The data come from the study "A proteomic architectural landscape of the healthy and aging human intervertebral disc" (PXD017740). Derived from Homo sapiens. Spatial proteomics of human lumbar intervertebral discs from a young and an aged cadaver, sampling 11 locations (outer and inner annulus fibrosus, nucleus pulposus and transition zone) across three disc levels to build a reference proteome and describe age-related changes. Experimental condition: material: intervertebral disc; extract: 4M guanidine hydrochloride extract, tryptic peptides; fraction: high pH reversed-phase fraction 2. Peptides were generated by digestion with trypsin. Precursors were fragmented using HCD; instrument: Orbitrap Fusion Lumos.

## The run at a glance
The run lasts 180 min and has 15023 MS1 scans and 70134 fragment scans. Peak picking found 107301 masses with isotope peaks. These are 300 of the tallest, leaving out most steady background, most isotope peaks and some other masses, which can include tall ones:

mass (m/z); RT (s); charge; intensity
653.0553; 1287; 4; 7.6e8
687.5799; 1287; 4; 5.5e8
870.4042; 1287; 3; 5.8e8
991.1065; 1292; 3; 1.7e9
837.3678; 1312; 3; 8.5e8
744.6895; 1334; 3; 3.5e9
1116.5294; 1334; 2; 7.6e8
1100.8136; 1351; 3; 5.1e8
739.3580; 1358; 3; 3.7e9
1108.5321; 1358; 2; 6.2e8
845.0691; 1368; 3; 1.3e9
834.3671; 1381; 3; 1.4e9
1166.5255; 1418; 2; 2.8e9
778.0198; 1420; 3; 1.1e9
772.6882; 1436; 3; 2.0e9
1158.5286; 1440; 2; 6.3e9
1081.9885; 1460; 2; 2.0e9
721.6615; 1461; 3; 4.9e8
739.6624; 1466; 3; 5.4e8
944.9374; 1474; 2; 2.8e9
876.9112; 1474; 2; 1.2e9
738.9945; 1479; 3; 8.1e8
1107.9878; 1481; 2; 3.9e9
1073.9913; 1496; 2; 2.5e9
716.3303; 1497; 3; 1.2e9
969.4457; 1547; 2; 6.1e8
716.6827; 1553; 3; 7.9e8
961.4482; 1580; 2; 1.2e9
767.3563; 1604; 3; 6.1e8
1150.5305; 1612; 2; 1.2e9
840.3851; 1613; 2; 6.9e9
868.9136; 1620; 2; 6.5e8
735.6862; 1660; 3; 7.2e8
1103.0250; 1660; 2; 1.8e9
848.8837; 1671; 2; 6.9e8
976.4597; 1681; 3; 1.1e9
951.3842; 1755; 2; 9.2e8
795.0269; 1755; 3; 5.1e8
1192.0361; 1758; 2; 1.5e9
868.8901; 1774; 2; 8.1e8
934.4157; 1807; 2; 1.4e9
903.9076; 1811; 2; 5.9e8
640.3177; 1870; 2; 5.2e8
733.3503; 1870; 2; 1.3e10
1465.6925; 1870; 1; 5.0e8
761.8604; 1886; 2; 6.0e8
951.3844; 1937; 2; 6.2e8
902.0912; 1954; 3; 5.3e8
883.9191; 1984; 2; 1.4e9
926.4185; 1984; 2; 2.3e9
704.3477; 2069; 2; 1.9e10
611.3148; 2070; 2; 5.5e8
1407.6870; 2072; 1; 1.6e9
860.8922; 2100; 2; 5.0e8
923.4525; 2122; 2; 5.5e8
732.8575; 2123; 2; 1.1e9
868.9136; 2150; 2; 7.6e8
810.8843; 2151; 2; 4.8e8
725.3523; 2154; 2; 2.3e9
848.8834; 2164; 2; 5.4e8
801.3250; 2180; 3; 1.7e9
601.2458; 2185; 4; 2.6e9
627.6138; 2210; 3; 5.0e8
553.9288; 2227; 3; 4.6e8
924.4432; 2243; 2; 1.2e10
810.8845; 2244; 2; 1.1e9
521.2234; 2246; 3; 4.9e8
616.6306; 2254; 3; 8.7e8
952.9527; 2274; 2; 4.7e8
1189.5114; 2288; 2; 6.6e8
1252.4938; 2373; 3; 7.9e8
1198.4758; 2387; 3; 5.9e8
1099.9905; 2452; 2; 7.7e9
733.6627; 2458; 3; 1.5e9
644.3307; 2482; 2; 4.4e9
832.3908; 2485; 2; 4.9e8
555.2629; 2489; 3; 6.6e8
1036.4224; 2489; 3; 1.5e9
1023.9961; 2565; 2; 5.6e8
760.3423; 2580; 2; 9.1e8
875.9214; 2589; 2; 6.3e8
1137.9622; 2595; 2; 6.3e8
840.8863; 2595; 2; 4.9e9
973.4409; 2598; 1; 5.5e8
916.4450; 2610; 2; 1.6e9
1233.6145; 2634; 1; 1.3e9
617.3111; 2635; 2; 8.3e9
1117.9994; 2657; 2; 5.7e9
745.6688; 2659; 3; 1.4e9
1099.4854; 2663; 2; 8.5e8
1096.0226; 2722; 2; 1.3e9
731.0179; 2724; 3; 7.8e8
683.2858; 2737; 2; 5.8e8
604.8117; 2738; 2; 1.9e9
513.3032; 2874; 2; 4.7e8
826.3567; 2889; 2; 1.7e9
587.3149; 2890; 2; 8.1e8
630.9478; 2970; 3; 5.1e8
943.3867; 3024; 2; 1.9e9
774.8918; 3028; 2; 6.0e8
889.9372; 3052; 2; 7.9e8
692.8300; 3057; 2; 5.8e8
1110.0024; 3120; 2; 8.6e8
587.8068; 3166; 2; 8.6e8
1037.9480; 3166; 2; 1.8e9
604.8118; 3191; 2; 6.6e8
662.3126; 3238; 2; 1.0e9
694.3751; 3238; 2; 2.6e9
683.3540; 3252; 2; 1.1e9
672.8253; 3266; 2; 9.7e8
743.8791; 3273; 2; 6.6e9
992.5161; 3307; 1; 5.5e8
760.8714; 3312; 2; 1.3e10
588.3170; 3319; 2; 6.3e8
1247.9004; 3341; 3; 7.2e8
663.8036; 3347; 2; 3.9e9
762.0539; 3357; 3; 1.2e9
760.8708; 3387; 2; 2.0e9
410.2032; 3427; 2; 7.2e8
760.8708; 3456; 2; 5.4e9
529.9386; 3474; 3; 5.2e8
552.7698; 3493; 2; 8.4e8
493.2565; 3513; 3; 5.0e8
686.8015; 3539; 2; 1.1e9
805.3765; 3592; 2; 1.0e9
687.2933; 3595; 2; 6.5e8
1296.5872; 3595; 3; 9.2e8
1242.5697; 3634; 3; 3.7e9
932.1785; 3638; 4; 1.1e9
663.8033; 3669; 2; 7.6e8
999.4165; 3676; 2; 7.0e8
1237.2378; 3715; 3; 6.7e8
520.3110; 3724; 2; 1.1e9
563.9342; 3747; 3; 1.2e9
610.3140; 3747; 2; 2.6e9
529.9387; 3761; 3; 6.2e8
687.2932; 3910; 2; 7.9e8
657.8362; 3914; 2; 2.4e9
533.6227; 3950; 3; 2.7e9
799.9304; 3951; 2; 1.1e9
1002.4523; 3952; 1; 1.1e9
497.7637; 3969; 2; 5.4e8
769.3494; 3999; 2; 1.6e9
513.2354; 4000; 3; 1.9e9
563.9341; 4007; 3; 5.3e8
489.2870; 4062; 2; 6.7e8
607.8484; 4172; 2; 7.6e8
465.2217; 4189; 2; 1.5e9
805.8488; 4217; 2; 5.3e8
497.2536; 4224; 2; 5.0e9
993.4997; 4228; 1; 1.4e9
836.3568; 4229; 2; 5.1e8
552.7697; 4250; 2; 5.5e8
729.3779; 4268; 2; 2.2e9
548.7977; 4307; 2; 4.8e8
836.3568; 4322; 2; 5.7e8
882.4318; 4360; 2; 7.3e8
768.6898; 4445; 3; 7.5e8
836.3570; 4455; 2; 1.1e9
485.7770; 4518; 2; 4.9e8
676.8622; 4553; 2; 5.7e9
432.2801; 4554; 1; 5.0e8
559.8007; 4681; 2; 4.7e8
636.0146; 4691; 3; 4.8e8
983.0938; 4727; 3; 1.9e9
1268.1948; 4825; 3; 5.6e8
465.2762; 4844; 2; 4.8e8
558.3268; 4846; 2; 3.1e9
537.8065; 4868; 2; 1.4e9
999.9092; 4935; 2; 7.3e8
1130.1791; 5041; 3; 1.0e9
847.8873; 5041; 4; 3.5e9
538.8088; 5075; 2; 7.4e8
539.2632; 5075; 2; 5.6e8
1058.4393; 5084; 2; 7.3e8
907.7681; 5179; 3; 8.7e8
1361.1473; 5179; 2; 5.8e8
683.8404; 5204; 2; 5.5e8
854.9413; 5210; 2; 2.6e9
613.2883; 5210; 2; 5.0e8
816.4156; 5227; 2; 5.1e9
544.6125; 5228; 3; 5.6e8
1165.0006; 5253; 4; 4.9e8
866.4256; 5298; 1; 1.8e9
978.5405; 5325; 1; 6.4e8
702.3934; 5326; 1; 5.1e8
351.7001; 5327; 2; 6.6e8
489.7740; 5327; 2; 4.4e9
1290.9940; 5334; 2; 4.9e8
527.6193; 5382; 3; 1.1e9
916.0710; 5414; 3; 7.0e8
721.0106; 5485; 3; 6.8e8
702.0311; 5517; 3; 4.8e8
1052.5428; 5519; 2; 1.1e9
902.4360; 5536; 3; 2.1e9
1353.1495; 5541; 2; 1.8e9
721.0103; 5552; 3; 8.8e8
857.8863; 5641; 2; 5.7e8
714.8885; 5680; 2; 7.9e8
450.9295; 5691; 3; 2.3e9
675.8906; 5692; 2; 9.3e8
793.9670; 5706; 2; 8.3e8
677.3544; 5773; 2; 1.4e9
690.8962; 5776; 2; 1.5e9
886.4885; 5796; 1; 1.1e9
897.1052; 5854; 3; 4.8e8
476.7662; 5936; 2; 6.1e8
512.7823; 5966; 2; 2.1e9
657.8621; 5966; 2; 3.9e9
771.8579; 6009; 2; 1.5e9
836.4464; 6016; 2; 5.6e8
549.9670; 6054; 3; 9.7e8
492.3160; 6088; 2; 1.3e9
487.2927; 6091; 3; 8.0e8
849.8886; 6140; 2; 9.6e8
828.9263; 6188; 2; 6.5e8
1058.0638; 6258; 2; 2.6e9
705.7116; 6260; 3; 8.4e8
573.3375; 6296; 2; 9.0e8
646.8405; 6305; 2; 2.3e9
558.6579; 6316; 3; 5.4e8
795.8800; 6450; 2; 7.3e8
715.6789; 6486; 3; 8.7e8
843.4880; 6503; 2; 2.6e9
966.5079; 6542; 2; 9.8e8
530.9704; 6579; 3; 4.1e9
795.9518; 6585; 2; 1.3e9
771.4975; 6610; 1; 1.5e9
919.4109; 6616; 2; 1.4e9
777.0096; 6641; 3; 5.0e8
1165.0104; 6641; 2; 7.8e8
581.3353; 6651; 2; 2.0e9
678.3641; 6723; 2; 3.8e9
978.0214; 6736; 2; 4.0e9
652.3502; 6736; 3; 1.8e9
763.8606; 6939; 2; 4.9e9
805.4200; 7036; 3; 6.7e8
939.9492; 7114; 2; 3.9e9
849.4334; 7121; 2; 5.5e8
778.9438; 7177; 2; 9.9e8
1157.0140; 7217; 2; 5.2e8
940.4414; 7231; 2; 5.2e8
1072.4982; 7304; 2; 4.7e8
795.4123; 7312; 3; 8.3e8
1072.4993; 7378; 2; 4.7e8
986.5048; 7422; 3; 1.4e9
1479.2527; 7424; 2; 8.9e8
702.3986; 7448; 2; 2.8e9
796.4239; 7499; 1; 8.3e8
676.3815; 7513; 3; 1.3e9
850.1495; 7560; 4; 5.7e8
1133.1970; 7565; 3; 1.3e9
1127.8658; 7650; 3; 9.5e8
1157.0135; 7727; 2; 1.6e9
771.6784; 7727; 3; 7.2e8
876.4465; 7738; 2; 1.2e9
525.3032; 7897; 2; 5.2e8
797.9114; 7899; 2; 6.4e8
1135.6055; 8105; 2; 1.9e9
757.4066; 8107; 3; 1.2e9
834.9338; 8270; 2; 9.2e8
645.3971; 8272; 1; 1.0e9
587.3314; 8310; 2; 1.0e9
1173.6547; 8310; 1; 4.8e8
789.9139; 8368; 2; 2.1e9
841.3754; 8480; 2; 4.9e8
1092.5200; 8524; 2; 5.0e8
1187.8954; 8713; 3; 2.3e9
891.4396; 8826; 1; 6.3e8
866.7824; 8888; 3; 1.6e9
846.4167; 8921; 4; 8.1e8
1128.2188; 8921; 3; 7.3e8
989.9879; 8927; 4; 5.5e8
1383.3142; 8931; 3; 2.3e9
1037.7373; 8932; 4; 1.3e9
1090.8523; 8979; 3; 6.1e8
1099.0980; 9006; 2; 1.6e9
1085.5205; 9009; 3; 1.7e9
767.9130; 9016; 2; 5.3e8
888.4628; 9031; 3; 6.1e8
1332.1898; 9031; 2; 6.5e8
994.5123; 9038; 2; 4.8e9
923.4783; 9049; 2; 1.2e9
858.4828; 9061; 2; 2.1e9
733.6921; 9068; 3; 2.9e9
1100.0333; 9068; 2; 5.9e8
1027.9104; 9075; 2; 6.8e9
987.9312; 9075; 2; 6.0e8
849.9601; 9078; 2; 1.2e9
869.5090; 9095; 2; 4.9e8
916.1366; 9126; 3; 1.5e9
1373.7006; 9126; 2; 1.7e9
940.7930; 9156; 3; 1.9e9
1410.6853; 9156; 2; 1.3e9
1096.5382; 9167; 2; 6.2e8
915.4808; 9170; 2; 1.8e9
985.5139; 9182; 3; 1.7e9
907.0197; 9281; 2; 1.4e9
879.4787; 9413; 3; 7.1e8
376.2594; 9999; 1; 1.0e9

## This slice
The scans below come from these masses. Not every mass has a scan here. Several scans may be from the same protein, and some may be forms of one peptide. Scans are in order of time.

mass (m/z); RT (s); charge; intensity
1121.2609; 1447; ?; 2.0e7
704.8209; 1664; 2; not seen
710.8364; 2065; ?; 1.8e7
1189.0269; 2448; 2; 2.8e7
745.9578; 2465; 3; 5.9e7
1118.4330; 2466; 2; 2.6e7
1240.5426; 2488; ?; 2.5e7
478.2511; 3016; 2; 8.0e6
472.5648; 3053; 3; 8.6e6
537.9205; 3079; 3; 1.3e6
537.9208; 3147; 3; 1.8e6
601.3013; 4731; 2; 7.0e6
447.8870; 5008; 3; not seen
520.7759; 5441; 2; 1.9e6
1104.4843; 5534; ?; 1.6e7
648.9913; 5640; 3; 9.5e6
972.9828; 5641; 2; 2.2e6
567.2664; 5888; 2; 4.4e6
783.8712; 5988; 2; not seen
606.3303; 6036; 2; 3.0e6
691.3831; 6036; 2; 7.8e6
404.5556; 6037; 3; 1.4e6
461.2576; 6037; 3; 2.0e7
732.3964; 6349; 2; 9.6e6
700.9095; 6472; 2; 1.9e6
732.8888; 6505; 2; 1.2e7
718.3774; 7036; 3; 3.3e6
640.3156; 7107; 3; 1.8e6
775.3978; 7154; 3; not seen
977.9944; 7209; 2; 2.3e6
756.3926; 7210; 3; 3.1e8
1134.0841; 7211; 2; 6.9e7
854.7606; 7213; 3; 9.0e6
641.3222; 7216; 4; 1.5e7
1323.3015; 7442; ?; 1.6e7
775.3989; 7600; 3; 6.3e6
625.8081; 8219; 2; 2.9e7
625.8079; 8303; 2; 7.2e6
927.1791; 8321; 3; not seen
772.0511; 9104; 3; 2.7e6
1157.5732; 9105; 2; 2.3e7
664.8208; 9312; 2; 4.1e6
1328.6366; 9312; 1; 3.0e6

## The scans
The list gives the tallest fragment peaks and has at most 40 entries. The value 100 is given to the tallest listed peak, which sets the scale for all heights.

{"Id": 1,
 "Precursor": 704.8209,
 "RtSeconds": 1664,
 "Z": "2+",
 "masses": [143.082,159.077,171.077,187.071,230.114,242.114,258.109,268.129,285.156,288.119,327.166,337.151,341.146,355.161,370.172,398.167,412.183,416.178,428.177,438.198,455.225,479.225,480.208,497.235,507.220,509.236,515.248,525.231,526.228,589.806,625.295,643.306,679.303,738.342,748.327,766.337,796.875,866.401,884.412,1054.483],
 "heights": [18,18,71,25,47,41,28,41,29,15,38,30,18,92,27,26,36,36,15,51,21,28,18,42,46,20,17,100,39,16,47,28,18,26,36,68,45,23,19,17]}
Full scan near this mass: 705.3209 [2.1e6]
First choice: not identified

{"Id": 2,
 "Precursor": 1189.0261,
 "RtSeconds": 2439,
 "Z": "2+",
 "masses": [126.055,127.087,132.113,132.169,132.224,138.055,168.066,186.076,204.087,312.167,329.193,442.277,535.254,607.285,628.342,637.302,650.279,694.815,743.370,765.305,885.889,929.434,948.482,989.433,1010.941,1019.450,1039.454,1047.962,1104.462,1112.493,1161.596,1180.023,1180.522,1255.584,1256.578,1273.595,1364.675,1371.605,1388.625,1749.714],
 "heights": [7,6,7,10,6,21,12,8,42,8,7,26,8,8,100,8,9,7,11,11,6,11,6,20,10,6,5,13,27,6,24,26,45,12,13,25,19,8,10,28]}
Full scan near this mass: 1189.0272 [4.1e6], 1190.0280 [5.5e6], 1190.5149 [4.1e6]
First choice: GPQGPP(ox)GPP(ox)GDDGMRGEDGEIGPR (prob. 35%)
Identified fragments:
127.09 → a2
312.17 → y3-NH3
329.19 → y3
442.28 → y4
535.25 → int(PP(ox)GPP(ox)G)
607.29 → b7
628.34 → y6
637.30 → y12++
694.82 → y13++
743.37 → y7
885.89 → y17++
929.43 → y9
989.43 → b11
1010.94 → y20-NH3++
1019.45 → y20++
1039.45 → y21-NH3++
1047.96 → y21++
1104.46 → b12
1180.02 → precursor-H2O++
1180.52 → precursor-NH3++
1255.58 → y12-H2O
1256.58 → y12-NH3
1273.60 → y12
1371.61 → y13-NH3
1388.63 → y13
1749.71 → b18

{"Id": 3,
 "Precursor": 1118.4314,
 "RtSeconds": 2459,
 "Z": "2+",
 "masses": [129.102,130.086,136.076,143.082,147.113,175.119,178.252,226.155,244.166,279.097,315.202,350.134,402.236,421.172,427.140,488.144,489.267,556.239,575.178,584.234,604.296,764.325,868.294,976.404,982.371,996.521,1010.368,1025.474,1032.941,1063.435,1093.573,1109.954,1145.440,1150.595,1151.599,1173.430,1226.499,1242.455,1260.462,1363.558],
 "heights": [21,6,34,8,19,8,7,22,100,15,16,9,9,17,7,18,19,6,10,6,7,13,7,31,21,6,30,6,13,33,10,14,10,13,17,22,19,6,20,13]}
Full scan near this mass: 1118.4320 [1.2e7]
First choice: AAYDYC(cam)EHYSPDC(cam)DSSAPK (prob. 99%)
Identified fragments:
129.10 → y1-H2O
130.09 → y1-NH3
136.08 → imm Y
143.08 → b2
147.11 → y1
226.16 → y2-H2O
244.17 → y2
279.10 → int(YD)
315.20 → y3
350.13 → int(AYD)
402.24 → y4
421.17 → b4
427.14 → int(C(cam)EH)
488.14 → int(PDC(cam)D)
489.27 → y5
556.24 → a5
575.18 → int(PDC(cam)DS)
584.23 → b5
604.30 → y6
764.33 → y7
976.40 → y9
982.37 → a8
1010.37 → b8
1063.44 → y10
1145.44 → a9
1173.43 → b9
1226.50 → y11
1242.46 → b10-H2O
1260.46 → b10
1363.56 → y12

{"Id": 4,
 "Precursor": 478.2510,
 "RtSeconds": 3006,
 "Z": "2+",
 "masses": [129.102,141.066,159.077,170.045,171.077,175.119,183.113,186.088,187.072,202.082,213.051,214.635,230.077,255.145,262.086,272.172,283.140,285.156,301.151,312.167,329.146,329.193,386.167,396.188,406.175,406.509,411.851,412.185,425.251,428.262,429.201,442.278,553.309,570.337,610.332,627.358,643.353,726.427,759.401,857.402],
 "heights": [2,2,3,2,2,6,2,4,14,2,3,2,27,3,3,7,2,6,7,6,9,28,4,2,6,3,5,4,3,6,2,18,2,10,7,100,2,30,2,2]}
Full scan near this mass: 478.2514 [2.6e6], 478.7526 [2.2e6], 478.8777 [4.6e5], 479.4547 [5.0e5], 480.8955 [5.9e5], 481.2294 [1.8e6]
First choice: (carb)-GEVGQIGPR (prob. 85%)
Identified fragments:
175.12 → y1
186.09 → int(GQ)
202.08 → a2
230.08 → b2
255.15 → y2-NH3
272.17 → y2
285.16 → int(VGQ)
301.15 → a3
312.17 → y3-NH3
329.15 → b3
329.19 → y3
386.17 → b4
425.25 → y4-NH3
442.28 → y4
553.31 → y5-NH3
570.34 → y5
610.33 → y6-NH3
627.36 → y6
726.43 → y7

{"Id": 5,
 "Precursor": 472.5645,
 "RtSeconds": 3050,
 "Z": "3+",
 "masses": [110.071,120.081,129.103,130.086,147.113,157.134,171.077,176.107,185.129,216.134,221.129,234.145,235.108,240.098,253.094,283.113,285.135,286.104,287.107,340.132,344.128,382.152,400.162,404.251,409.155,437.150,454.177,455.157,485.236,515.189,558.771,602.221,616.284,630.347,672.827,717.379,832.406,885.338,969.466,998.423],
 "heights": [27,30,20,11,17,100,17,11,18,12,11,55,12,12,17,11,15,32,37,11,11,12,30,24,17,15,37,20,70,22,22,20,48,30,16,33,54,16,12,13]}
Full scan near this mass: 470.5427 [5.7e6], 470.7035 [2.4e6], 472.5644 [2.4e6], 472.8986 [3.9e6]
First choice: ALDFHN(deam)SPEGISK (prob. 99%)
Identified fragments:
110.07 → imm H
120.08 → imm F
129.10 → y1-H2O
130.09 → y1-NH3
147.11 → y1
157.13 → a2
185.13 → b2
216.13 → y2-H2O
234.15 → y2
253.09 → int(HN(deam))
285.14 → int(FH)
400.16 → int(DFH)
404.25 → y4
485.24 → y9++
515.19 → int(DFHN(deam))
558.77 → y10++
616.28 → y11++
630.35 → y6
672.83 → y12++
717.38 → y7
832.41 → y8
969.47 → y9

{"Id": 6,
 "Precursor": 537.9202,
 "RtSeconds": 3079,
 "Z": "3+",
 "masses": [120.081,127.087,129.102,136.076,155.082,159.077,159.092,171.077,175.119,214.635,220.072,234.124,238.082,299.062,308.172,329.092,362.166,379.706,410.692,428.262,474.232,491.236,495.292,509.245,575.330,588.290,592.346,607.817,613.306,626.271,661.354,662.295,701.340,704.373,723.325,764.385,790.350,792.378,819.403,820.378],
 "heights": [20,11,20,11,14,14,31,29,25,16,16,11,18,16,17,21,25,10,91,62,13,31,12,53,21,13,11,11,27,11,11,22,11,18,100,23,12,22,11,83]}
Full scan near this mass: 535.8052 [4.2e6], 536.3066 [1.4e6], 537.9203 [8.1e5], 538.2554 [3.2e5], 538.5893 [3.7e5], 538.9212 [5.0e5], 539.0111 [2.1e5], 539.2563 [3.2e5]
First choice: (cam)-LHGGSPWPPC(cam)QYR (prob. 40%); else LH(cam)GGSPWPPC(cam)QYR (prob. 30%)
Same sequence; the site is what is uncertain.
Identified fragments under the best match:
136.08 → imm Y
159.09 → imm W
175.12 → y1
308.17 → b2
362.17 → y5++
410.69 → y6++
491.24 → b5-H2O
509.25 → b5
588.29 → b6-H2O
626.27 → y4
723.33 → y5
764.39 → a7
792.38 → b7
820.38 → y6

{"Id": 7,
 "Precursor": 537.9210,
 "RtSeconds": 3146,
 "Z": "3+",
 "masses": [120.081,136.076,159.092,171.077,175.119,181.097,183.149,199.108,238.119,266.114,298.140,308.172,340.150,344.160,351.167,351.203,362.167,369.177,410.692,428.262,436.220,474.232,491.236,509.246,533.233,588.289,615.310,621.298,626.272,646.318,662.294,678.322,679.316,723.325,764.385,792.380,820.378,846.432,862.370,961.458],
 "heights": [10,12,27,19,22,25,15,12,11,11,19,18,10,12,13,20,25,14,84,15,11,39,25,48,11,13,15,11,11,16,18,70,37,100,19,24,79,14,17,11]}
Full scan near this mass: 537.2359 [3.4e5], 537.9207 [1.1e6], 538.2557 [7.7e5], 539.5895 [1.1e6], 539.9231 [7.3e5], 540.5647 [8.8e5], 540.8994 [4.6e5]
First choice: (cam)-LHGGSPWPPC(cam)QYR (prob. 35%); else LH(cam)GGSPWPPC(cam)QYR (prob. 35%)
Same sequence; the site is what is uncertain.
Identified fragments under the best match:
136.08 → imm Y
159.09 → imm W
175.12 → y1
308.17 → b2
362.17 → y5++
410.69 → y6++
491.24 → b5-H2O
509.25 → b5
588.29 → b6-H2O
626.27 → y4
723.33 → y5
764.39 → a7
792.38 → b7
820.38 → y6

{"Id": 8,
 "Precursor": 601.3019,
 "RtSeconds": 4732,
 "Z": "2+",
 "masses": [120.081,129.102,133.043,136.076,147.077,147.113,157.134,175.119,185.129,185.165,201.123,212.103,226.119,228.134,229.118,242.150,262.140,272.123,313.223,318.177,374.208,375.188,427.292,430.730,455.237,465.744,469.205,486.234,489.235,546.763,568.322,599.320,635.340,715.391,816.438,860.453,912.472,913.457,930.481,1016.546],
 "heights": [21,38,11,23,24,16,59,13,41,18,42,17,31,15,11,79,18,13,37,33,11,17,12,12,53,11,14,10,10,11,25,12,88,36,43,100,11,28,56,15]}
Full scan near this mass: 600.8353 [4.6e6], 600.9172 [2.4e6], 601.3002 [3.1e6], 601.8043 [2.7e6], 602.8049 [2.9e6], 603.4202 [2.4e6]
First choice: (carb)-DINTFIHGNK (prob. 55%)
Identified fragments:
120.08 → imm F
129.10 → y1-H2O
147.11 → y1
272.12 → b2
318.18 → y3
455.24 → y4
465.74 → y8++
469.21 → b4-H2O
568.32 → y5
715.39 → y6
816.44 → y7
912.47 → y8-H2O
913.46 → y8-NH3
930.48 → y8

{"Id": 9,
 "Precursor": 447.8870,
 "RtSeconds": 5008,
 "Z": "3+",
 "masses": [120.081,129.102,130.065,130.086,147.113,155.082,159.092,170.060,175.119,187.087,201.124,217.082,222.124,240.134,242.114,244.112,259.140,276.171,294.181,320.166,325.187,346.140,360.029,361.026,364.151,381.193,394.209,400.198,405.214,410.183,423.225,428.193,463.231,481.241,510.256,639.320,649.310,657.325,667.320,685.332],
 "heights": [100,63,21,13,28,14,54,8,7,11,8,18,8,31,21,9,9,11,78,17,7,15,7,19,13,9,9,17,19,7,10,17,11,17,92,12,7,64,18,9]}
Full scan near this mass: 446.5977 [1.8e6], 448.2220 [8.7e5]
First choice: EKPGSWFSEFK (prob. 99%)
Identified fragments:
120.08 → imm F
129.10 → y1-H2O
130.09 → y1-NH3
147.11 → y1
155.08 → int(PG)
159.09 → imm W
217.08 → int(SE)
240.13 → b2-H2O
242.11 → int(PGS)
276.17 → y2-H2O
294.18 → y2
346.14 → int(FSE-H2O)
364.15 → int(FSE)
394.21 → b4-H2O
405.21 → y3-H2O
423.23 → y3
428.19 → int(PGSW)
481.24 → b5-H2O
510.26 → y4
639.32 → y5-H2O
657.33 → y5
667.32 → b6-H2O
685.33 → b6

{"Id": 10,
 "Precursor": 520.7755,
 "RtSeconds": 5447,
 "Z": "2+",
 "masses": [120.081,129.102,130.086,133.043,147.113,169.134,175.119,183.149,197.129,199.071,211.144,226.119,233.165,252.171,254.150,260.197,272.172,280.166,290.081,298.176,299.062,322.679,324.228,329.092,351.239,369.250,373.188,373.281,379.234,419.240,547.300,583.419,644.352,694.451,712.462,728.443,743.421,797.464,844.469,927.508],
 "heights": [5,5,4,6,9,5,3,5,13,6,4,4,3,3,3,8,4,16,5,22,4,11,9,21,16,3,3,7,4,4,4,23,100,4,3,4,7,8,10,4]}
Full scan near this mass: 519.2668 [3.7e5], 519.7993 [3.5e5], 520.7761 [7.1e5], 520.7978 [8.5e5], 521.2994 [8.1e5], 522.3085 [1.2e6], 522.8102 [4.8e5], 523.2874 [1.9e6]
First choice: (pyro)-QGC(cam)EPILIK (prob. 99%)
Identified fragments:
129.10 → y1-H2O
130.09 → y1-NH3
133.04 → imm C(cam)
147.11 → y1
260.20 → y2
324.23 → int(PIL)
329.09 → b3
373.28 → y3
583.42 → y5
694.45 → y6-H2O
712.46 → y6

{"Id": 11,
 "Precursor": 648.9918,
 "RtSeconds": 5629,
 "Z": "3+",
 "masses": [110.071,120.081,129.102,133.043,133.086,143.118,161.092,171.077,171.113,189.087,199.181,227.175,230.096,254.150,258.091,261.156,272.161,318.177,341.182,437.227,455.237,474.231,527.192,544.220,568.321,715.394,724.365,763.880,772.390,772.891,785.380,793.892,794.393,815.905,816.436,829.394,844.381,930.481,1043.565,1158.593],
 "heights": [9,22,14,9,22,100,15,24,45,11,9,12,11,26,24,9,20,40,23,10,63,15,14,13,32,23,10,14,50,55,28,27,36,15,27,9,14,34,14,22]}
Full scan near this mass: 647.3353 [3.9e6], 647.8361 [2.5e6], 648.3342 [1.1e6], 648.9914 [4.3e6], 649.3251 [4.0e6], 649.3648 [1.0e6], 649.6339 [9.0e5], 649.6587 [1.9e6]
First choice: GLTSPC(cam)K(carb)DINTFIHGNK (prob. 90%)
Identified fragments:
110.07 → imm H
120.08 → imm F
129.10 → y1-H2O
133.04 → imm C(cam)
143.12 → a2
161.09 → int(TS-CO)
171.08 → int(TS-H2O)
171.11 → b2
189.09 → int(TS)
230.10 → int(PC(cam)-CO)
254.15 → b3-H2O
258.09 → int(PC(cam))
261.16 → y2
272.16 → b3
318.18 → y3
341.18 → b4-H2O
437.23 → y4-H2O
455.24 → y4
544.22 → int(PC(cam)K(carb)D)
568.32 → y5
715.39 → y6
785.38 → y13-NH3++
793.89 → y13++
794.39 → y13++ isotope
816.44 → y7
930.48 → y8
1043.57 → y9
1158.59 → y10

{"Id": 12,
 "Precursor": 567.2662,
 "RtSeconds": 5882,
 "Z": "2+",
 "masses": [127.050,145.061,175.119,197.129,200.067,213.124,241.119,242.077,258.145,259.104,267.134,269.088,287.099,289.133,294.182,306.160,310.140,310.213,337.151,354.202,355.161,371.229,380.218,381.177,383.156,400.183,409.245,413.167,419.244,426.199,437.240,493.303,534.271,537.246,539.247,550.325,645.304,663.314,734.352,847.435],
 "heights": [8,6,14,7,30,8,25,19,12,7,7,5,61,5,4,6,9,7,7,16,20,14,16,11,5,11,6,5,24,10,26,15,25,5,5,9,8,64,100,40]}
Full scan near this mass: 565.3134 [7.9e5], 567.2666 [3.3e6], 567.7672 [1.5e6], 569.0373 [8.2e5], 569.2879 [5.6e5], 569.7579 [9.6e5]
First choice: (cam)-DNLAEDIMR (prob. 65%)
Identified fragments:
145.06 → a1
175.12 → y1
259.10 → a2
269.09 → b2-H2O
287.10 → b2
289.13 → y2-NH3
306.16 → y2
383.16 → b3-NH3
400.18 → b3
419.24 → y3
534.27 → y4
645.30 → y5-H2O
663.31 → y5
734.35 → y6
847.44 → y7

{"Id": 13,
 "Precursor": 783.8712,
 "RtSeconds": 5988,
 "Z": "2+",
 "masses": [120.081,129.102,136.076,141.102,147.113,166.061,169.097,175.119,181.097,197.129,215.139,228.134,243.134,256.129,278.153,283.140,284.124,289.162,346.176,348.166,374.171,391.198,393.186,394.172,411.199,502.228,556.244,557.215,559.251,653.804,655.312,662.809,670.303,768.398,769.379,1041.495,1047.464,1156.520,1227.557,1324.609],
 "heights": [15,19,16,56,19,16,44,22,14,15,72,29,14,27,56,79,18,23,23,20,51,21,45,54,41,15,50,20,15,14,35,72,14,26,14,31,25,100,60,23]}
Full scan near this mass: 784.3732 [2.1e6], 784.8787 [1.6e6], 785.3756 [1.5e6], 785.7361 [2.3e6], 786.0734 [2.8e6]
First choice: EIPAN(deam)GTDIVYDMK (prob. 99%)
Identified fragments:
129.10 → y1-H2O
136.08 → imm Y
141.10 → int(PA-CO)
147.11 → y1
169.10 → int(PA)
215.14 → a2
243.13 → b2
278.15 → y2
284.12 → int(PAN(deam))
556.24 → y4
653.80 → y12-H2O++
655.31 → y5
662.81 → y12++
768.40 → y6
1041.50 → y9
1156.52 → y10
1227.56 → y11
1324.61 → y12

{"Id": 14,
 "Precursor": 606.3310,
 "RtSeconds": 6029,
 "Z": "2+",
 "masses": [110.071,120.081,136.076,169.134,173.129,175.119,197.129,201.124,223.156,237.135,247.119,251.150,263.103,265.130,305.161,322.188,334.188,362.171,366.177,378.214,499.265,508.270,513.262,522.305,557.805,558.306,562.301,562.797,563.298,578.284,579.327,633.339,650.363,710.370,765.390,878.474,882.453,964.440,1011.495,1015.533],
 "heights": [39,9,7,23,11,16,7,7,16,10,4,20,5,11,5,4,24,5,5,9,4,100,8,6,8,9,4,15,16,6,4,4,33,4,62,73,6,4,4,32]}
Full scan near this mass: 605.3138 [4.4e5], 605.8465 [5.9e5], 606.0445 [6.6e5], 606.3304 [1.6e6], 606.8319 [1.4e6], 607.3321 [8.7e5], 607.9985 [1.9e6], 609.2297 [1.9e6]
First choice: PVHLDQSIFR (prob. 99%)
Identified fragments:
110.07 → imm H
120.08 → imm F
169.13 → a2
173.13 → int(SI-CO)
175.12 → y1
197.13 → b2
201.12 → int(SI)
223.16 → int(HL-CO)
237.14 → int(VH)
251.15 → int(HL)
305.16 → y2-NH3
322.19 → y2
334.19 → b3
366.18 → int(HLD)
499.27 → y8-H2O++
508.27 → y8++
522.31 → y4
557.81 → y9++
558.31 → y9++ isotope
562.30 → b5
633.34 → y5-NH3
650.36 → y5
765.39 → y6
878.47 → y7
1015.53 → y8

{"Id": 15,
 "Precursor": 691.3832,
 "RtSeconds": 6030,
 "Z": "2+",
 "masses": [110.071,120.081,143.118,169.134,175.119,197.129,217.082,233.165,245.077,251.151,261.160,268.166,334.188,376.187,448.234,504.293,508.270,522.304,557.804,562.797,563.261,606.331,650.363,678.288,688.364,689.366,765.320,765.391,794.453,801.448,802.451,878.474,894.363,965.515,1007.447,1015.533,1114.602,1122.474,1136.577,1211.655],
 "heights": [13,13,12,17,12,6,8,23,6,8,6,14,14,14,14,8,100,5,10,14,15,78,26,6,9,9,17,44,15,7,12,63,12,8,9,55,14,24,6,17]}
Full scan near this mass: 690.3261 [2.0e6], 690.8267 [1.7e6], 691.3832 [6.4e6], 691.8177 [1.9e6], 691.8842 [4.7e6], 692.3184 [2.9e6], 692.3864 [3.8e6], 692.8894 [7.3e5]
Compared with scan 14, this peptide measures about 170.10 Da heavier. The two peak together, so the shorter may have broken off the longer in the ion source. Shared peaks include that scan's y1, y4, y5, y6, y7, y8, y8++ and y9++. Moved by the same mass: scan 14's b3 to 504.29 (b5 here).
First choice: GLPVHLDQSIFR (prob. 99%)
Identified fragments:
110.07 → imm H
120.08 → imm F
143.12 → a2
169.13 → int(PV-CO)
175.12 → y1
197.13 → int(PV)
233.17 → int(IF-CO)
251.15 → int(HL)
261.16 → int(IF)
268.17 → b3
334.19 → int(PVH)
504.29 → b5
508.27 → y8++
522.30 → y4
557.80 → y9++
606.33 → y10++
650.36 → y5
765.39 → y6
878.47 → y7
1015.53 → y8
1114.60 → y9
1211.66 → y10

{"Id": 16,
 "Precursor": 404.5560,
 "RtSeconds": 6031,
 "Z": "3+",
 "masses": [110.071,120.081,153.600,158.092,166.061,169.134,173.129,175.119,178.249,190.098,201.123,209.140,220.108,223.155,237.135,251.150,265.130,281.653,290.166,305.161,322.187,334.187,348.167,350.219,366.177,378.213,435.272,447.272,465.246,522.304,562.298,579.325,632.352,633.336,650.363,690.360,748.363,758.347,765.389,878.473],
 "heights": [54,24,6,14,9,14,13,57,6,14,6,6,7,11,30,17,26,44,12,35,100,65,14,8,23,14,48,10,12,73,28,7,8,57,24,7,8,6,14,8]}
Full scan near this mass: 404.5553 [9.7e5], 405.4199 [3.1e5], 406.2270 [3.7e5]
The same neutral mass as scan 14, at another charge and at about the same time. The peaks in common include scan 14's b3, b5, y1, y2, y4, y5, y6 and y7.
First choice: PVHLDQSIFR (prob. 99%)
Identified fragments:
110.07 → imm H
120.08 → imm F
158.09 → y1-NH3
169.13 → a2
173.13 → int(SI-CO)
175.12 → y1
201.12 → int(SI)
209.14 → int(VH-CO)
223.16 → int(HL-CO)
237.14 → int(VH)
251.15 → int(HL)
281.65 → b5++
305.16 → y2-NH3
322.19 → y2
334.19 → b3
350.22 → int(VHL)
366.18 → int(HLD)
435.27 → y3
447.27 → b4
465.25 → int(VHLD)
522.30 → y4
562.30 → b5
632.35 → y5-H2O
633.34 → y5-NH3
650.36 → y5
690.36 → b6
748.36 → y6-NH3
765.39 → y6
878.47 → y7

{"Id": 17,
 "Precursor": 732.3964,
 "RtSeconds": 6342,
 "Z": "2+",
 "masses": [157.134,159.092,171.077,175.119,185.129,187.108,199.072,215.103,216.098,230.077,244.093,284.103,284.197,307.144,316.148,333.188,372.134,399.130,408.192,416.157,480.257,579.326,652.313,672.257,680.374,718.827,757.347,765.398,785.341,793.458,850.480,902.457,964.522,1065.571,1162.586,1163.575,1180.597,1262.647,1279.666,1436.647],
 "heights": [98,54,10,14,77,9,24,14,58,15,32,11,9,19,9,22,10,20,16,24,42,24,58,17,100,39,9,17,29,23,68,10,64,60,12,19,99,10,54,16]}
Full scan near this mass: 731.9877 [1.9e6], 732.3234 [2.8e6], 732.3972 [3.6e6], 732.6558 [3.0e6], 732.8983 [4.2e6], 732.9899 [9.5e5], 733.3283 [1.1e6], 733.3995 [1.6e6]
First choice: AIVDTNGITVFGTR (prob. 99%)
Identified fragments:
157.13 → a2
175.12 → y1
185.13 → b2
187.11 → int(VD-CO)
215.10 → int(VD)
216.10 → int(TN)
284.20 → b3
316.15 → int(VDT)
333.19 → y3
480.26 → y4
579.33 → y5
680.37 → y6
793.46 → y7
850.48 → y8
964.52 → y9
1065.57 → y10
1162.59 → y11-H2O
1163.58 → y11-NH3
1180.60 → y11
1262.65 → y12-NH3
1279.67 → y12

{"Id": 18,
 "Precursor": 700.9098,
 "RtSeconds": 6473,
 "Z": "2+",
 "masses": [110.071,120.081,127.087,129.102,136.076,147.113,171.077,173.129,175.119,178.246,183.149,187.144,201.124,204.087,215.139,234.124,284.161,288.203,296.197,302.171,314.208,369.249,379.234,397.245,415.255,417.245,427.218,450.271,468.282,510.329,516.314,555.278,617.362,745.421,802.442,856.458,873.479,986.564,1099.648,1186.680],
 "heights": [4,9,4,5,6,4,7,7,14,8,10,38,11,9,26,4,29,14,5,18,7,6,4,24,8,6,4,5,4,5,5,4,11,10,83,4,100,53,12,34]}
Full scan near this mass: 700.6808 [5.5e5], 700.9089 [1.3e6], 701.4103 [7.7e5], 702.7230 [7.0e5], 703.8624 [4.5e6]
First choice: TLSLLAGQTVELR (prob. 99%)
Identified fragments:
173.13 → int(LS-CO)
175.12 → y1
187.14 → a2
201.12 → int(LS)
215.14 → b2
284.16 → b3-H2O
288.20 → y2
296.20 → int(LSL-H2O)
302.17 → b3
314.21 → int(LSL)
397.25 → b4-H2O
415.26 → b4
417.25 → y3
510.33 → b5-H2O
516.31 → y4
617.36 → y5
745.42 → y6
802.44 → y7
856.46 → y8-NH3
873.48 → y8
986.56 → y9
1099.65 → y10
1186.68 → y11

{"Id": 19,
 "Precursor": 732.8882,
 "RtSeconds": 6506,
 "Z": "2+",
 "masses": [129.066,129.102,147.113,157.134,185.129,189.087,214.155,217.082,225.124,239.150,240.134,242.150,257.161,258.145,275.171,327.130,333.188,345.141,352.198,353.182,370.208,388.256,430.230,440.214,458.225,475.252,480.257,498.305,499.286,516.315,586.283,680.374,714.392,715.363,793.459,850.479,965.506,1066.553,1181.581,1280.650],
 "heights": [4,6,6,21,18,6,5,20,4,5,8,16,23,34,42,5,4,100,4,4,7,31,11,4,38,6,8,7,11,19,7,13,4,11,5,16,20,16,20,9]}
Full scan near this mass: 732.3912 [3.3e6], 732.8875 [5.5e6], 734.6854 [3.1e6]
Against scan 17, the neutral mass is about 0.98 Da heavier. The peaks in common include that scan's b2, y3, y4, y6, y7 and y8. Moved by the same mass: scan 17's y9 to 965.51, y10 to 1066.55, y11 to 1181.58, y12 to 1280.65.
First choice: AIVDTN(deam)GITVFGTR (prob. 99%)
Identified fragments:
157.13 → a2
185.13 → b2
333.19 → y3
480.26 → y4
680.37 → y6
793.46 → y7
850.48 → y8
965.51 → y9
1066.55 → y10
1181.58 → y11
1280.65 → y12

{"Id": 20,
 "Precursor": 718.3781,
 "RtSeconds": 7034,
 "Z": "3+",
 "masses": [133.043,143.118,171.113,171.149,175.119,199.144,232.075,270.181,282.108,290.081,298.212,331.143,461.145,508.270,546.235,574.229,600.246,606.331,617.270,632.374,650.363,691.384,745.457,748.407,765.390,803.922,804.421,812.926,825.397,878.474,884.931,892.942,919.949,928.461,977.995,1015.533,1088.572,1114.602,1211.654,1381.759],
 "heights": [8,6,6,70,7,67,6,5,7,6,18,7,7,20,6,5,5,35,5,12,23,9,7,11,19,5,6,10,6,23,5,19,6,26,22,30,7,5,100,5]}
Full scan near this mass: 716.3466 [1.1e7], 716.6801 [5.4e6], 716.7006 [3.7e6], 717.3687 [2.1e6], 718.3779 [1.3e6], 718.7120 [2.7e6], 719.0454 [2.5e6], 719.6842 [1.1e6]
Compared with scan 15, the neutral mass is about 771.36 Da heavier. Shared peaks include that scan's y5, y6, y7, y8, y8++, y9, y10 and y10++.
First choice: VVVAC(cam)ENGLPVHLDQSIFR (prob. 99%)
Identified fragments:
133.04 → imm C(cam)
143.12 → int(VA-CO)
171.11 → int(VA)
171.15 → a2
175.12 → y1
199.14 → b2
232.08 → int(AC(cam))
270.18 → int(VVA)
290.08 → int(C(cam)E)
298.21 → b3
331.14 → int(VAC(cam))
461.15 → int(C(cam)ENG)
508.27 → y8++
606.33 → y10++
650.36 → y5
691.38 → y12++
748.41 → y13++
765.39 → y6
803.92 → y14-H2O++
804.42 → y14-H2O++ isotope
812.93 → y14++
878.47 → y7
892.94 → y15++
919.95 → y16-NH3++
928.46 → y16++
978.00 → y17++
1015.53 → y8
1114.60 → y9
1211.65 → y10
1381.76 → y12

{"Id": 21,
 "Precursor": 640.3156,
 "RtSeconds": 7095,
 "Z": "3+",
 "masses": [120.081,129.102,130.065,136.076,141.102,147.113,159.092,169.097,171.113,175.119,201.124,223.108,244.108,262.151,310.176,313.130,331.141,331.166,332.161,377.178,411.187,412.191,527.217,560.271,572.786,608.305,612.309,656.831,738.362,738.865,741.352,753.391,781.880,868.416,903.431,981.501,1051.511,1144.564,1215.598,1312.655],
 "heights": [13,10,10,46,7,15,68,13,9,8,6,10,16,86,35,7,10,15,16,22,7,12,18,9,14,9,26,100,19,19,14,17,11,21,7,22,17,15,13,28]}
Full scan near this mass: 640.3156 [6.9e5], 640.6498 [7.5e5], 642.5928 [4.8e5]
First choice: IGWSYPAYLDTFKDSR (prob. 99%)
Identified fragments:
120.08 → imm F
136.08 → imm Y
141.10 → int(PA-CO)
159.09 → imm W
169.10 → int(PA)
171.11 → b2
175.12 → y1
244.11 → int(GW)
262.15 → y2
313.13 → int(GWS-H2O)
331.14 → int(GWS)
332.16 → int(YPA)
377.18 → y3
560.27 → int(PAYLD)
572.79 → y9++
608.31 → y10++
656.83 → y11++
738.36 → y12++
738.87 → y12++ isotope
753.39 → y6
781.88 → y13++
868.42 → y7
903.43 → y15++
981.50 → y8
1144.56 → y9
1215.60 → y10
1312.66 → y11

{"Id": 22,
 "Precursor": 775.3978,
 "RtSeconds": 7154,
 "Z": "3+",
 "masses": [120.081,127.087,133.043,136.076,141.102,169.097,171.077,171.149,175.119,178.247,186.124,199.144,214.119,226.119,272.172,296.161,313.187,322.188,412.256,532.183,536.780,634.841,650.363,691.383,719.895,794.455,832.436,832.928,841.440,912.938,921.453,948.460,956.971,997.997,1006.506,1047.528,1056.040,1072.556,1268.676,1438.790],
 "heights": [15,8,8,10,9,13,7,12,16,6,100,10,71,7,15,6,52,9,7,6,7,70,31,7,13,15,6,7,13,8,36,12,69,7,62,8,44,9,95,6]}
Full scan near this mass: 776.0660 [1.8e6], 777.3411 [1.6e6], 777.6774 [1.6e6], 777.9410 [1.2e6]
Relative to scan 14, this peptide measures about 1112.52 Da heavier. The peaks in common include scan 14's y1, y2 and y5.
First choice: NVVVAC(cam)ENGLPVH(cam)LDQSIFR (prob. 70%)
Identified fragments:
120.08 → imm F
133.04 → imm C(cam)
171.15 → int(VV-CO)
175.12 → y1
186.12 → a2
199.14 → int(VV)
214.12 → b2
296.16 → b3-NH3
313.19 → b3
322.19 → y2
412.26 → b4
536.78 → y8++
634.84 → y10++
650.36 → y5
691.38 → y11++
719.90 → y12++
832.44 → y14-H2O++
832.93 → y14-NH3++
841.44 → y14++
912.94 → y15-NH3++
921.45 → y15++
948.46 → y16-NH3++
956.97 → y16++
998.00 → y17-NH3++
1006.51 → y17++
1047.53 → y18-NH3++
1056.04 → y18++
1072.56 → y8
1268.68 → y10
1438.79 → y12

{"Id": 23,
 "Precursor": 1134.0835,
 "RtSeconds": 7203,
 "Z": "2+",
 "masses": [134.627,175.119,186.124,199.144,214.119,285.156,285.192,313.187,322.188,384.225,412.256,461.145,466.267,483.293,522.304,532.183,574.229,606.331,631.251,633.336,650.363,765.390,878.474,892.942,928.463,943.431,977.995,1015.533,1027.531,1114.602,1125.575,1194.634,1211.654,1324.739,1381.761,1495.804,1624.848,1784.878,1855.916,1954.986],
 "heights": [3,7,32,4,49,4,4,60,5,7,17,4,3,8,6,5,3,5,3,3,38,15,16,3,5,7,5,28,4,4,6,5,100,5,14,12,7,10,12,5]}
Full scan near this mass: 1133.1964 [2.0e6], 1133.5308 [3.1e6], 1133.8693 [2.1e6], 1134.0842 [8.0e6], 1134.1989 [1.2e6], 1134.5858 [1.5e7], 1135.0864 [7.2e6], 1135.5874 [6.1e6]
Against scan 20, the neutral mass is about 114.04 Da heavier. Shared peaks include that scan's y8, y9, y10, y10++, y12, y15++, y16++ and y17++. Shifted by that mass: scan 20's b2 to 313.19 (b3 here), b3 to 412.26 (b4 here).
First choice: NVVVAC(cam)ENGLPVHLDQSIFR (prob. 99%)
Identified fragments:
175.12 → y1
186.12 → a2
199.14 → int(VV)
214.12 → b2
285.16 → int(NGL)
285.19 → a3
313.19 → b3
322.19 → y2
412.26 → b4
461.15 → int(C(cam)ENG)
466.27 → b5-NH3
483.29 → b5
522.30 → y4
606.33 → y10++
633.34 → y5-NH3
650.36 → y5
765.39 → y6
878.47 → y7
892.94 → y15++
928.46 → y16++
943.43 → b9
978.00 → y17++
1015.53 → y8
1027.53 → y18++
1114.60 → y9
1125.58 → precursor-NH3++
1194.63 → y10-NH3
1211.65 → y10
1324.74 → y11
1381.76 → y12
1495.80 → y13
1624.85 → y14
1784.88 → y15
1855.92 → y16
1954.99 → y17

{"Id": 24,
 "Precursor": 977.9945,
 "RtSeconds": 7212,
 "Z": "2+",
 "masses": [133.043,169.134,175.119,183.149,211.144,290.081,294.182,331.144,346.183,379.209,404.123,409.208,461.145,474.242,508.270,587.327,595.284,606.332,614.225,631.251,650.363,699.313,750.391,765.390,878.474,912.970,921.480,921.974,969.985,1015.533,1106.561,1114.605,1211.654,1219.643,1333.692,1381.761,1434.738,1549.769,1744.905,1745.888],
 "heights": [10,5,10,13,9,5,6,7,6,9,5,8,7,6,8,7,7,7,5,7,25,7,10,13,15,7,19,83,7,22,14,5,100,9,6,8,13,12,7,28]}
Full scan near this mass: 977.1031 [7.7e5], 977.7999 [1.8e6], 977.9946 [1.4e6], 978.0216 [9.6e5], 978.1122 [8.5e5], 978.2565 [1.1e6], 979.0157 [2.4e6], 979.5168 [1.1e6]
Relative to scan 20, the neutral mass is about 198.14 Da lighter. The peaks in common include scan 20's y6, y7, y8, y8++, y9, y10, y10++ and y12.
First choice: VAC(cam)ENGLPVHLDQSIFR (prob. 99%)
Identified fragments:
133.04 → imm C(cam)
175.12 → y1
183.15 → int(LP-CO)
211.14 → int(LP)
290.08 → int(C(cam)E)
331.14 → b3
404.12 → int(C(cam)EN)
461.15 → int(C(cam)ENG)
508.27 → y8++
606.33 → y10++
614.23 → b6-NH3
631.25 → b6
650.36 → y5
765.39 → y6
878.47 → y7
1015.53 → y8
1114.61 → y9
1211.65 → y10
1381.76 → y12

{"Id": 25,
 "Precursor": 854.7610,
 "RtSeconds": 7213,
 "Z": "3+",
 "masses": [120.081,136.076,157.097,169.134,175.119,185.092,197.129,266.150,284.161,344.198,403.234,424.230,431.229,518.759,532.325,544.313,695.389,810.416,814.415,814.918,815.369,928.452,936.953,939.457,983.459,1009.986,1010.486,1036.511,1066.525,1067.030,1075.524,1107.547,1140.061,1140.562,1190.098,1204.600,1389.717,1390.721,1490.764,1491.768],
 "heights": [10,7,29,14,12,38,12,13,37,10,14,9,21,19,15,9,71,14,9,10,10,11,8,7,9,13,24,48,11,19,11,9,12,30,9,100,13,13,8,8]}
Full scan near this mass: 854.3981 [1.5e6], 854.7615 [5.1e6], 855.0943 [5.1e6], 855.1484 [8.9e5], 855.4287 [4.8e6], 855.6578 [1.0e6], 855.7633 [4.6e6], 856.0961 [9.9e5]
First choice: SPVFLFEDHTGKPAPEDYPLFR (prob. 99%)
Identified fragments:
120.08 → imm F
136.08 → imm Y
157.10 → a2
169.13 → int(PV-CO)
175.12 → y1
185.09 → b2
197.13 → int(PV)
266.15 → b3-H2O
284.16 → b3
344.20 → int(PVF)
403.23 → a4
424.23 → int(HTGK)
431.23 → b4
518.76 → y8++
532.33 → y4
544.31 → b5
695.39 → y5
810.42 → y6
814.42 → y14++
814.92 → y14++ isotope
939.46 → y7
1009.99 → y17++
1010.49 → y17++ isotope
1036.51 → y8
1066.53 → y18++
1067.03 → y18++ isotope
1107.55 → y9
1140.06 → y19++
1140.56 → y19++ isotope
1204.60 → y10
1389.72 → y12
1390.72 → y12 isotope
1490.76 → y13
1491.77 → y13 isotope

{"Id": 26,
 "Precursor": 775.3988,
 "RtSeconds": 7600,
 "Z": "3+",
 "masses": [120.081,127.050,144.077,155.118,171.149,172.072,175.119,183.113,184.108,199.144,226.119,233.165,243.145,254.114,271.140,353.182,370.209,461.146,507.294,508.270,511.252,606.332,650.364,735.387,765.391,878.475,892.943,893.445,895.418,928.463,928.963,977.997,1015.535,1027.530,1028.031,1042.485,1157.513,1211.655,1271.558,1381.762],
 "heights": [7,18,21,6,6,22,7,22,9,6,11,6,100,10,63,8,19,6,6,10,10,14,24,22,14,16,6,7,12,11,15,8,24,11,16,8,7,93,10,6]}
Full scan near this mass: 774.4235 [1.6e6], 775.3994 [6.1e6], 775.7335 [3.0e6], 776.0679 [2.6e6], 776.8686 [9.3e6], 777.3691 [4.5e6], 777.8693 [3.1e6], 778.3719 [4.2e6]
Relative to scan 23, this peptide measures about 57.02 Da heavier. The peaks in common include that scan's y8, y10, y10++, y12, y15++, y16++, y17++ and y18++. Shifted by that mass: scan 23's b2 to 271.14, b3 to 370.21.
First choice: (cam)-NVVVAC(cam)ENGLPVHLDQSIFR (prob. 85%)
Identified fragments:
120.08 → imm F
144.08 → a1
171.15 → int(VV-CO)
172.07 → b1
175.12 → y1
199.14 → int(VV)
243.15 → a2
254.11 → b2-NH3
271.14 → b2
353.18 → b3-NH3
370.21 → b3
461.15 → int(C(cam)ENG)
508.27 → y8++
606.33 → y10++
650.36 → y5
765.39 → y6
878.48 → y7
892.94 → y15++
893.45 → y15++ isotope
928.46 → y16++
928.96 → y16++ isotope
978.00 → y17++
1015.54 → y8
1027.53 → y18++
1028.03 → y18++ isotope
1211.66 → y10
1381.76 → y12

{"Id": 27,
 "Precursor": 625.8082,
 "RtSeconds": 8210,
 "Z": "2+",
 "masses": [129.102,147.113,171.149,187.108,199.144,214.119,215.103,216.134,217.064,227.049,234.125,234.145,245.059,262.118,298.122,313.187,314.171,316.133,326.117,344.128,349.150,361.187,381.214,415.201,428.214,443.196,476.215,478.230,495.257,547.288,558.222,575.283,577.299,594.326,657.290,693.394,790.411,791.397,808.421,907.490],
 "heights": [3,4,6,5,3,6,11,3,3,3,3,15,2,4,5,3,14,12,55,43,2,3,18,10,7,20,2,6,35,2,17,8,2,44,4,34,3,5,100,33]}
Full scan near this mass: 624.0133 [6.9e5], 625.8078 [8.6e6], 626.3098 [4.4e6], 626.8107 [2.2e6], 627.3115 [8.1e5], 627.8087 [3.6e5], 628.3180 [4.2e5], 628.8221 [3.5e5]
First choice: C(pyrocam)LSVINLM(ox)SSK (prob. 35%)
Identified fragments:
129.10 → y1-H2O
147.11 → y1
187.11 → int(SV)
216.13 → y2-H2O
234.15 → y2
316.13 → a3
326.12 → b3-H2O
344.13 → b3
415.20 → a4
443.20 → b4
790.41 → y7-H2O
791.40 → y7-NH3
808.42 → y7
907.49 → y8

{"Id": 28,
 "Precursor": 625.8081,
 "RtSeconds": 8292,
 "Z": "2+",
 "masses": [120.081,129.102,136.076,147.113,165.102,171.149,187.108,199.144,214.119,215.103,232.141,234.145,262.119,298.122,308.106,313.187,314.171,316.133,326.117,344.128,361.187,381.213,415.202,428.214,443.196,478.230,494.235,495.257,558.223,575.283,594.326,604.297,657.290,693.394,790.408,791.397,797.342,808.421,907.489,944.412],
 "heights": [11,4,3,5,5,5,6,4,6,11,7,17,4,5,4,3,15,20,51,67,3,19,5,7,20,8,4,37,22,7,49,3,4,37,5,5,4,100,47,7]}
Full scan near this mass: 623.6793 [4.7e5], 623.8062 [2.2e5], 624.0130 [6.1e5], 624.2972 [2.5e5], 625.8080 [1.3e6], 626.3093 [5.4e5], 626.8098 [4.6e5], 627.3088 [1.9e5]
First choice: C(pyrocam)LSVINLM(ox)SSK (prob. 30%)
Identified fragments:
129.10 → y1-H2O
147.11 → y1
187.11 → int(SV)
234.15 → y2
316.13 → a3
326.12 → b3-H2O
344.13 → b3
415.20 → a4
443.20 → b4
790.41 → y7-H2O
791.40 → y7-NH3
808.42 → y7
907.49 → y8

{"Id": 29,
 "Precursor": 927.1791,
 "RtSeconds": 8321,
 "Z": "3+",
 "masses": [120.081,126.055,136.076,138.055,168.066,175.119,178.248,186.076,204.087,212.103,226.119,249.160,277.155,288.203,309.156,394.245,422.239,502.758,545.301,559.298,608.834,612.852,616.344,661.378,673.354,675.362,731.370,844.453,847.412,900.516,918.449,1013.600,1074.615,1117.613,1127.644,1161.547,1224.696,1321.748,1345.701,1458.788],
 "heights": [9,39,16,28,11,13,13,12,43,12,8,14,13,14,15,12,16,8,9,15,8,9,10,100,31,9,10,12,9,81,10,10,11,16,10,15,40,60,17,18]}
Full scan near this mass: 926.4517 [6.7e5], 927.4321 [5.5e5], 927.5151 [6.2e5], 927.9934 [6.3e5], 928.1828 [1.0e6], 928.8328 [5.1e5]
First choice: unassigned

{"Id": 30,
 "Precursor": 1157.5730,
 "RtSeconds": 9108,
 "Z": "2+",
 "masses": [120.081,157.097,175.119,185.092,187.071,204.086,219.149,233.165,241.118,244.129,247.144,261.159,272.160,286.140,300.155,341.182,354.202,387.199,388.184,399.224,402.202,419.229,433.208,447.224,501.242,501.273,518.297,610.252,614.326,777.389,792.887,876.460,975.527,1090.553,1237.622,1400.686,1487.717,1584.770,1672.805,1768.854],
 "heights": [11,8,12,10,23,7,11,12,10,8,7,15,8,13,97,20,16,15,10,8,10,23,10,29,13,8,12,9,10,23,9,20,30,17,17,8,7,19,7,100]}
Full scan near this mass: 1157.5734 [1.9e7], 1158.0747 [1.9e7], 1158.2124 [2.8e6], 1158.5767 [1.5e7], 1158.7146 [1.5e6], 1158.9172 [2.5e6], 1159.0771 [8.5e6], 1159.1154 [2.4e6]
First choice: GELFVPSPSYFDVVYLNPDR (prob. 99%)
Identified fragments:
120.08 → imm F
157.10 → int(PS-CO)
175.12 → y1
185.09 → int(PS)
187.07 → b2
219.15 → int(FV-CO)
233.17 → int(LF-CO)
247.14 → int(FV)
261.16 → int(LF)
272.16 → a3
300.16 → b3
387.20 → y3
419.23 → a4
447.22 → b4
501.24 → y4
610.25 → int(PSYFD)
614.33 → y5
777.39 → y6
792.89 → y13++
876.46 → y7
975.53 → y8
1090.55 → y9
1237.62 → y10
1400.69 → y11
1487.72 → y12
1584.77 → y13
1768.85 → y15

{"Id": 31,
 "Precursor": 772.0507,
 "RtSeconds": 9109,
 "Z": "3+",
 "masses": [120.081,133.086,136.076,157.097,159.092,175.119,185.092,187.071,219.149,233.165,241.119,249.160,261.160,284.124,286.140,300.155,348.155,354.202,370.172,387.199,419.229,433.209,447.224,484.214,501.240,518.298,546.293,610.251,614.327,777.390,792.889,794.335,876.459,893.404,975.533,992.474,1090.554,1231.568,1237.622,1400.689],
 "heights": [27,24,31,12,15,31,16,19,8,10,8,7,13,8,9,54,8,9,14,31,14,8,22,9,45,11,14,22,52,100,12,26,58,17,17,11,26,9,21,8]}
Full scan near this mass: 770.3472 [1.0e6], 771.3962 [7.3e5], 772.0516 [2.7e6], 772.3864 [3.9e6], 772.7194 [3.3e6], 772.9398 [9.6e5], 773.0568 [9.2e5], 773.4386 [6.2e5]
Same neutral mass as scan 30, in a different charge state and at about the same time. The peaks in common include that scan's y5, y6, y7, y8, y9, y10, y11 and y13++.
First choice: GELFVPSPSYFDVVYLNPDR (prob. 99%)
Identified fragments:
120.08 → imm F
136.08 → imm Y
157.10 → int(PS-CO)
175.12 → y1
185.09 → int(PS)
187.07 → b2
233.17 → int(LF-CO)
261.16 → int(LF)
300.16 → b3
348.16 → int(PSY)
370.17 → y3-NH3
387.20 → y3
419.23 → a4
447.22 → b4
484.21 → y4-NH3
501.24 → y4
518.30 → a5
546.29 → b5
610.25 → int(PSYFD)
614.33 → y5
777.39 → y6
792.89 → y13++
876.46 → y7
975.53 → y8
1090.55 → y9
1237.62 → y10
1400.69 → y11

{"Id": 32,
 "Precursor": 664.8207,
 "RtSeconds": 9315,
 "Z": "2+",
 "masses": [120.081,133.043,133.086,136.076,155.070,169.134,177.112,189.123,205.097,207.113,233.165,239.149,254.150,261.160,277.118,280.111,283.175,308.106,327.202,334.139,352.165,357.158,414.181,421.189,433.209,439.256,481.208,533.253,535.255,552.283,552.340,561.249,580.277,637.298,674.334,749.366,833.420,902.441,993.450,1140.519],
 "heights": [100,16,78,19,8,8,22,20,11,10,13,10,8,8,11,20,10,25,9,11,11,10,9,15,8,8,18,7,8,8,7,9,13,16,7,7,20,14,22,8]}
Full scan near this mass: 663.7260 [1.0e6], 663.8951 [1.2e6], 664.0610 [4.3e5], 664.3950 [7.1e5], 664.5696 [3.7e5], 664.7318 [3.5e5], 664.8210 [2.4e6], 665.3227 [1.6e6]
First choice: FGFEVGPVC(cam)FLG (prob. 99%)
Identified fragments:
120.08 → imm F
133.04 → imm C(cam)
189.12 → y2
205.10 → b2
254.15 → int(VGP)
334.14 → int(GFE)
352.17 → b3
357.16 → int(PVC(cam))
414.18 → int(GPVC(cam))
421.19 → int(C(cam)FL)
433.21 → int(GFEV)
481.21 → b4
552.28 → a5
580.28 → b5
637.30 → b6
749.37 → y7
833.42 → b8
993.45 → b9
1140.52 → b10

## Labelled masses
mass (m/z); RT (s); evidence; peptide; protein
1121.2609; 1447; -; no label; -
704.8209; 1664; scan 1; no label; -
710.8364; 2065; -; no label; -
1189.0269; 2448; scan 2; GPQGPP(ox)GPP(ox)GDDGMRGEDGEIGPR (only a guess); COL11A1, if the peptide is right
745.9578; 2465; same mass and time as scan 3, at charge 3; AAYDYC(cam)EHYSPDC(cam)DSSAPK; COL11A1
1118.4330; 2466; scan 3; AAYDYC(cam)EHYSPDC(cam)DSSAPK; COL11A1
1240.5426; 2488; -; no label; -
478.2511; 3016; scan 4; (carb)-GEVGQIGPR; COL11A1
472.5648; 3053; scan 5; ALDFHN(deam)SPEGISK; COL11A1
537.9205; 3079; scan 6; (cam)-LHGGSPWPPC(cam)QYR (only a guess); ANG, if the peptide is right
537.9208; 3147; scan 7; (cam)-LHGGSPWPPC(cam)QYR (only a guess); ANG, if the peptide is right
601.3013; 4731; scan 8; (carb)-DINTFIHGNK (uncertain); ANG, if the peptide is right
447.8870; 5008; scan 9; EKPGSWFSEFK; COL11A1
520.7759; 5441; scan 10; (pyro)-QGC(cam)EPILIK; FRZB
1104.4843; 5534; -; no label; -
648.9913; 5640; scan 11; GLTSPC(cam)K(carb)DINTFIHGNK; ANG
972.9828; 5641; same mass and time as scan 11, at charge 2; GLTSPC(cam)K(carb)DINTFIHGNK; ANG
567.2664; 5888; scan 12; (cam)-DNLAEDIMR (uncertain); VIM, if the peptide is right
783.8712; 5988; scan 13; EIPAN(deam)GTDIVYDMK; PDGFRL
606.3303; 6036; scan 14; PVHLDQSIFR; ANG
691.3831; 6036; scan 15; GLPVHLDQSIFR; ANG
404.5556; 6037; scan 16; PVHLDQSIFR; ANG
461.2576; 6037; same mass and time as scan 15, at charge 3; GLPVHLDQSIFR; ANG
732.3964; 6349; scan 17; AIVDTNGITVFGTR; COL11A1
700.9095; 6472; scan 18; TLSLLAGQTVELR; PDGFRL
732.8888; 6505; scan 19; AIVDTN(deam)GITVFGTR; COL11A1
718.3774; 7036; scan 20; VVVAC(cam)ENGLPVHLDQSIFR; ANG
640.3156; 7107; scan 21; IGWSYPAYLDTFKDSR; PDGFRL
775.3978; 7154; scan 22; NVVVAC(cam)ENGLPVH(cam)LDQSIFR (uncertain); ANG, if the peptide is right
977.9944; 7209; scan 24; VAC(cam)ENGLPVHLDQSIFR; ANG
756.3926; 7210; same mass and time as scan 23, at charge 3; NVVVAC(cam)ENGLPVHLDQSIFR; ANG
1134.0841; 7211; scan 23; NVVVAC(cam)ENGLPVHLDQSIFR; ANG
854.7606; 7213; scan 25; SPVFLFEDHTGKPAPEDYPLFR; COL11A1
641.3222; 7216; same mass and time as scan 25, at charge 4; SPVFLFEDHTGKPAPEDYPLFR; COL11A1
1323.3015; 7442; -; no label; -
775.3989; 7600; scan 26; (cam)-NVVVAC(cam)ENGLPVHLDQSIFR; ANG
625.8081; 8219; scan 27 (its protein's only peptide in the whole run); C(pyrocam)LSVINLM(ox)SSK (only a guess); CDK5R1, if the peptide is right (rests on one peptide)
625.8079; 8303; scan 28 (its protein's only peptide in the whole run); C(pyrocam)LSVINLM(ox)SSK (only a guess); CDK5R1, if the peptide is right (rests on one peptide)
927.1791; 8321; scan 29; no label; -
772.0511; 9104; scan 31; GELFVPSPSYFDVVYLNPDR; PDGFRL
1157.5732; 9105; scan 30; GELFVPSPSYFDVVYLNPDR; PDGFRL
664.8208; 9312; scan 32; FGFEVGPVC(cam)FLG; COL11A1
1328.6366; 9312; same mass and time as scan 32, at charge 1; FGFEVGPVC(cam)FLG; COL11A1

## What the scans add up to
- Scans 3, 4, 5, 9, 17, 19, 25 and 32: 7 peptides of Collagen alpha-1(XI) chain (COL11A1, P12107). These scans cover residues 44-56, 134-155, 196-209, 231-249, 799-807, 1666-1676 and 1795-1806 of its 1806 residues. Scan 2 may belong here too.
- Scans 11, 14, 15, 16, 20, 23, 24 and 26: 6 peptides of Angiogenin (ANG, P03950). These scans cover residues 58-74 and 126-145 of its 147 residues. Scans 6, 7, 8 and 22 may belong here too.
- Scans 13, 18, 21, 30 and 31: 4 peptides of Platelet-derived growth factor receptor-like protein (PDGFRL, Q15198). These scans cover residues 83-95, 101-116, 171-190 and 215-228 of its 375 residues.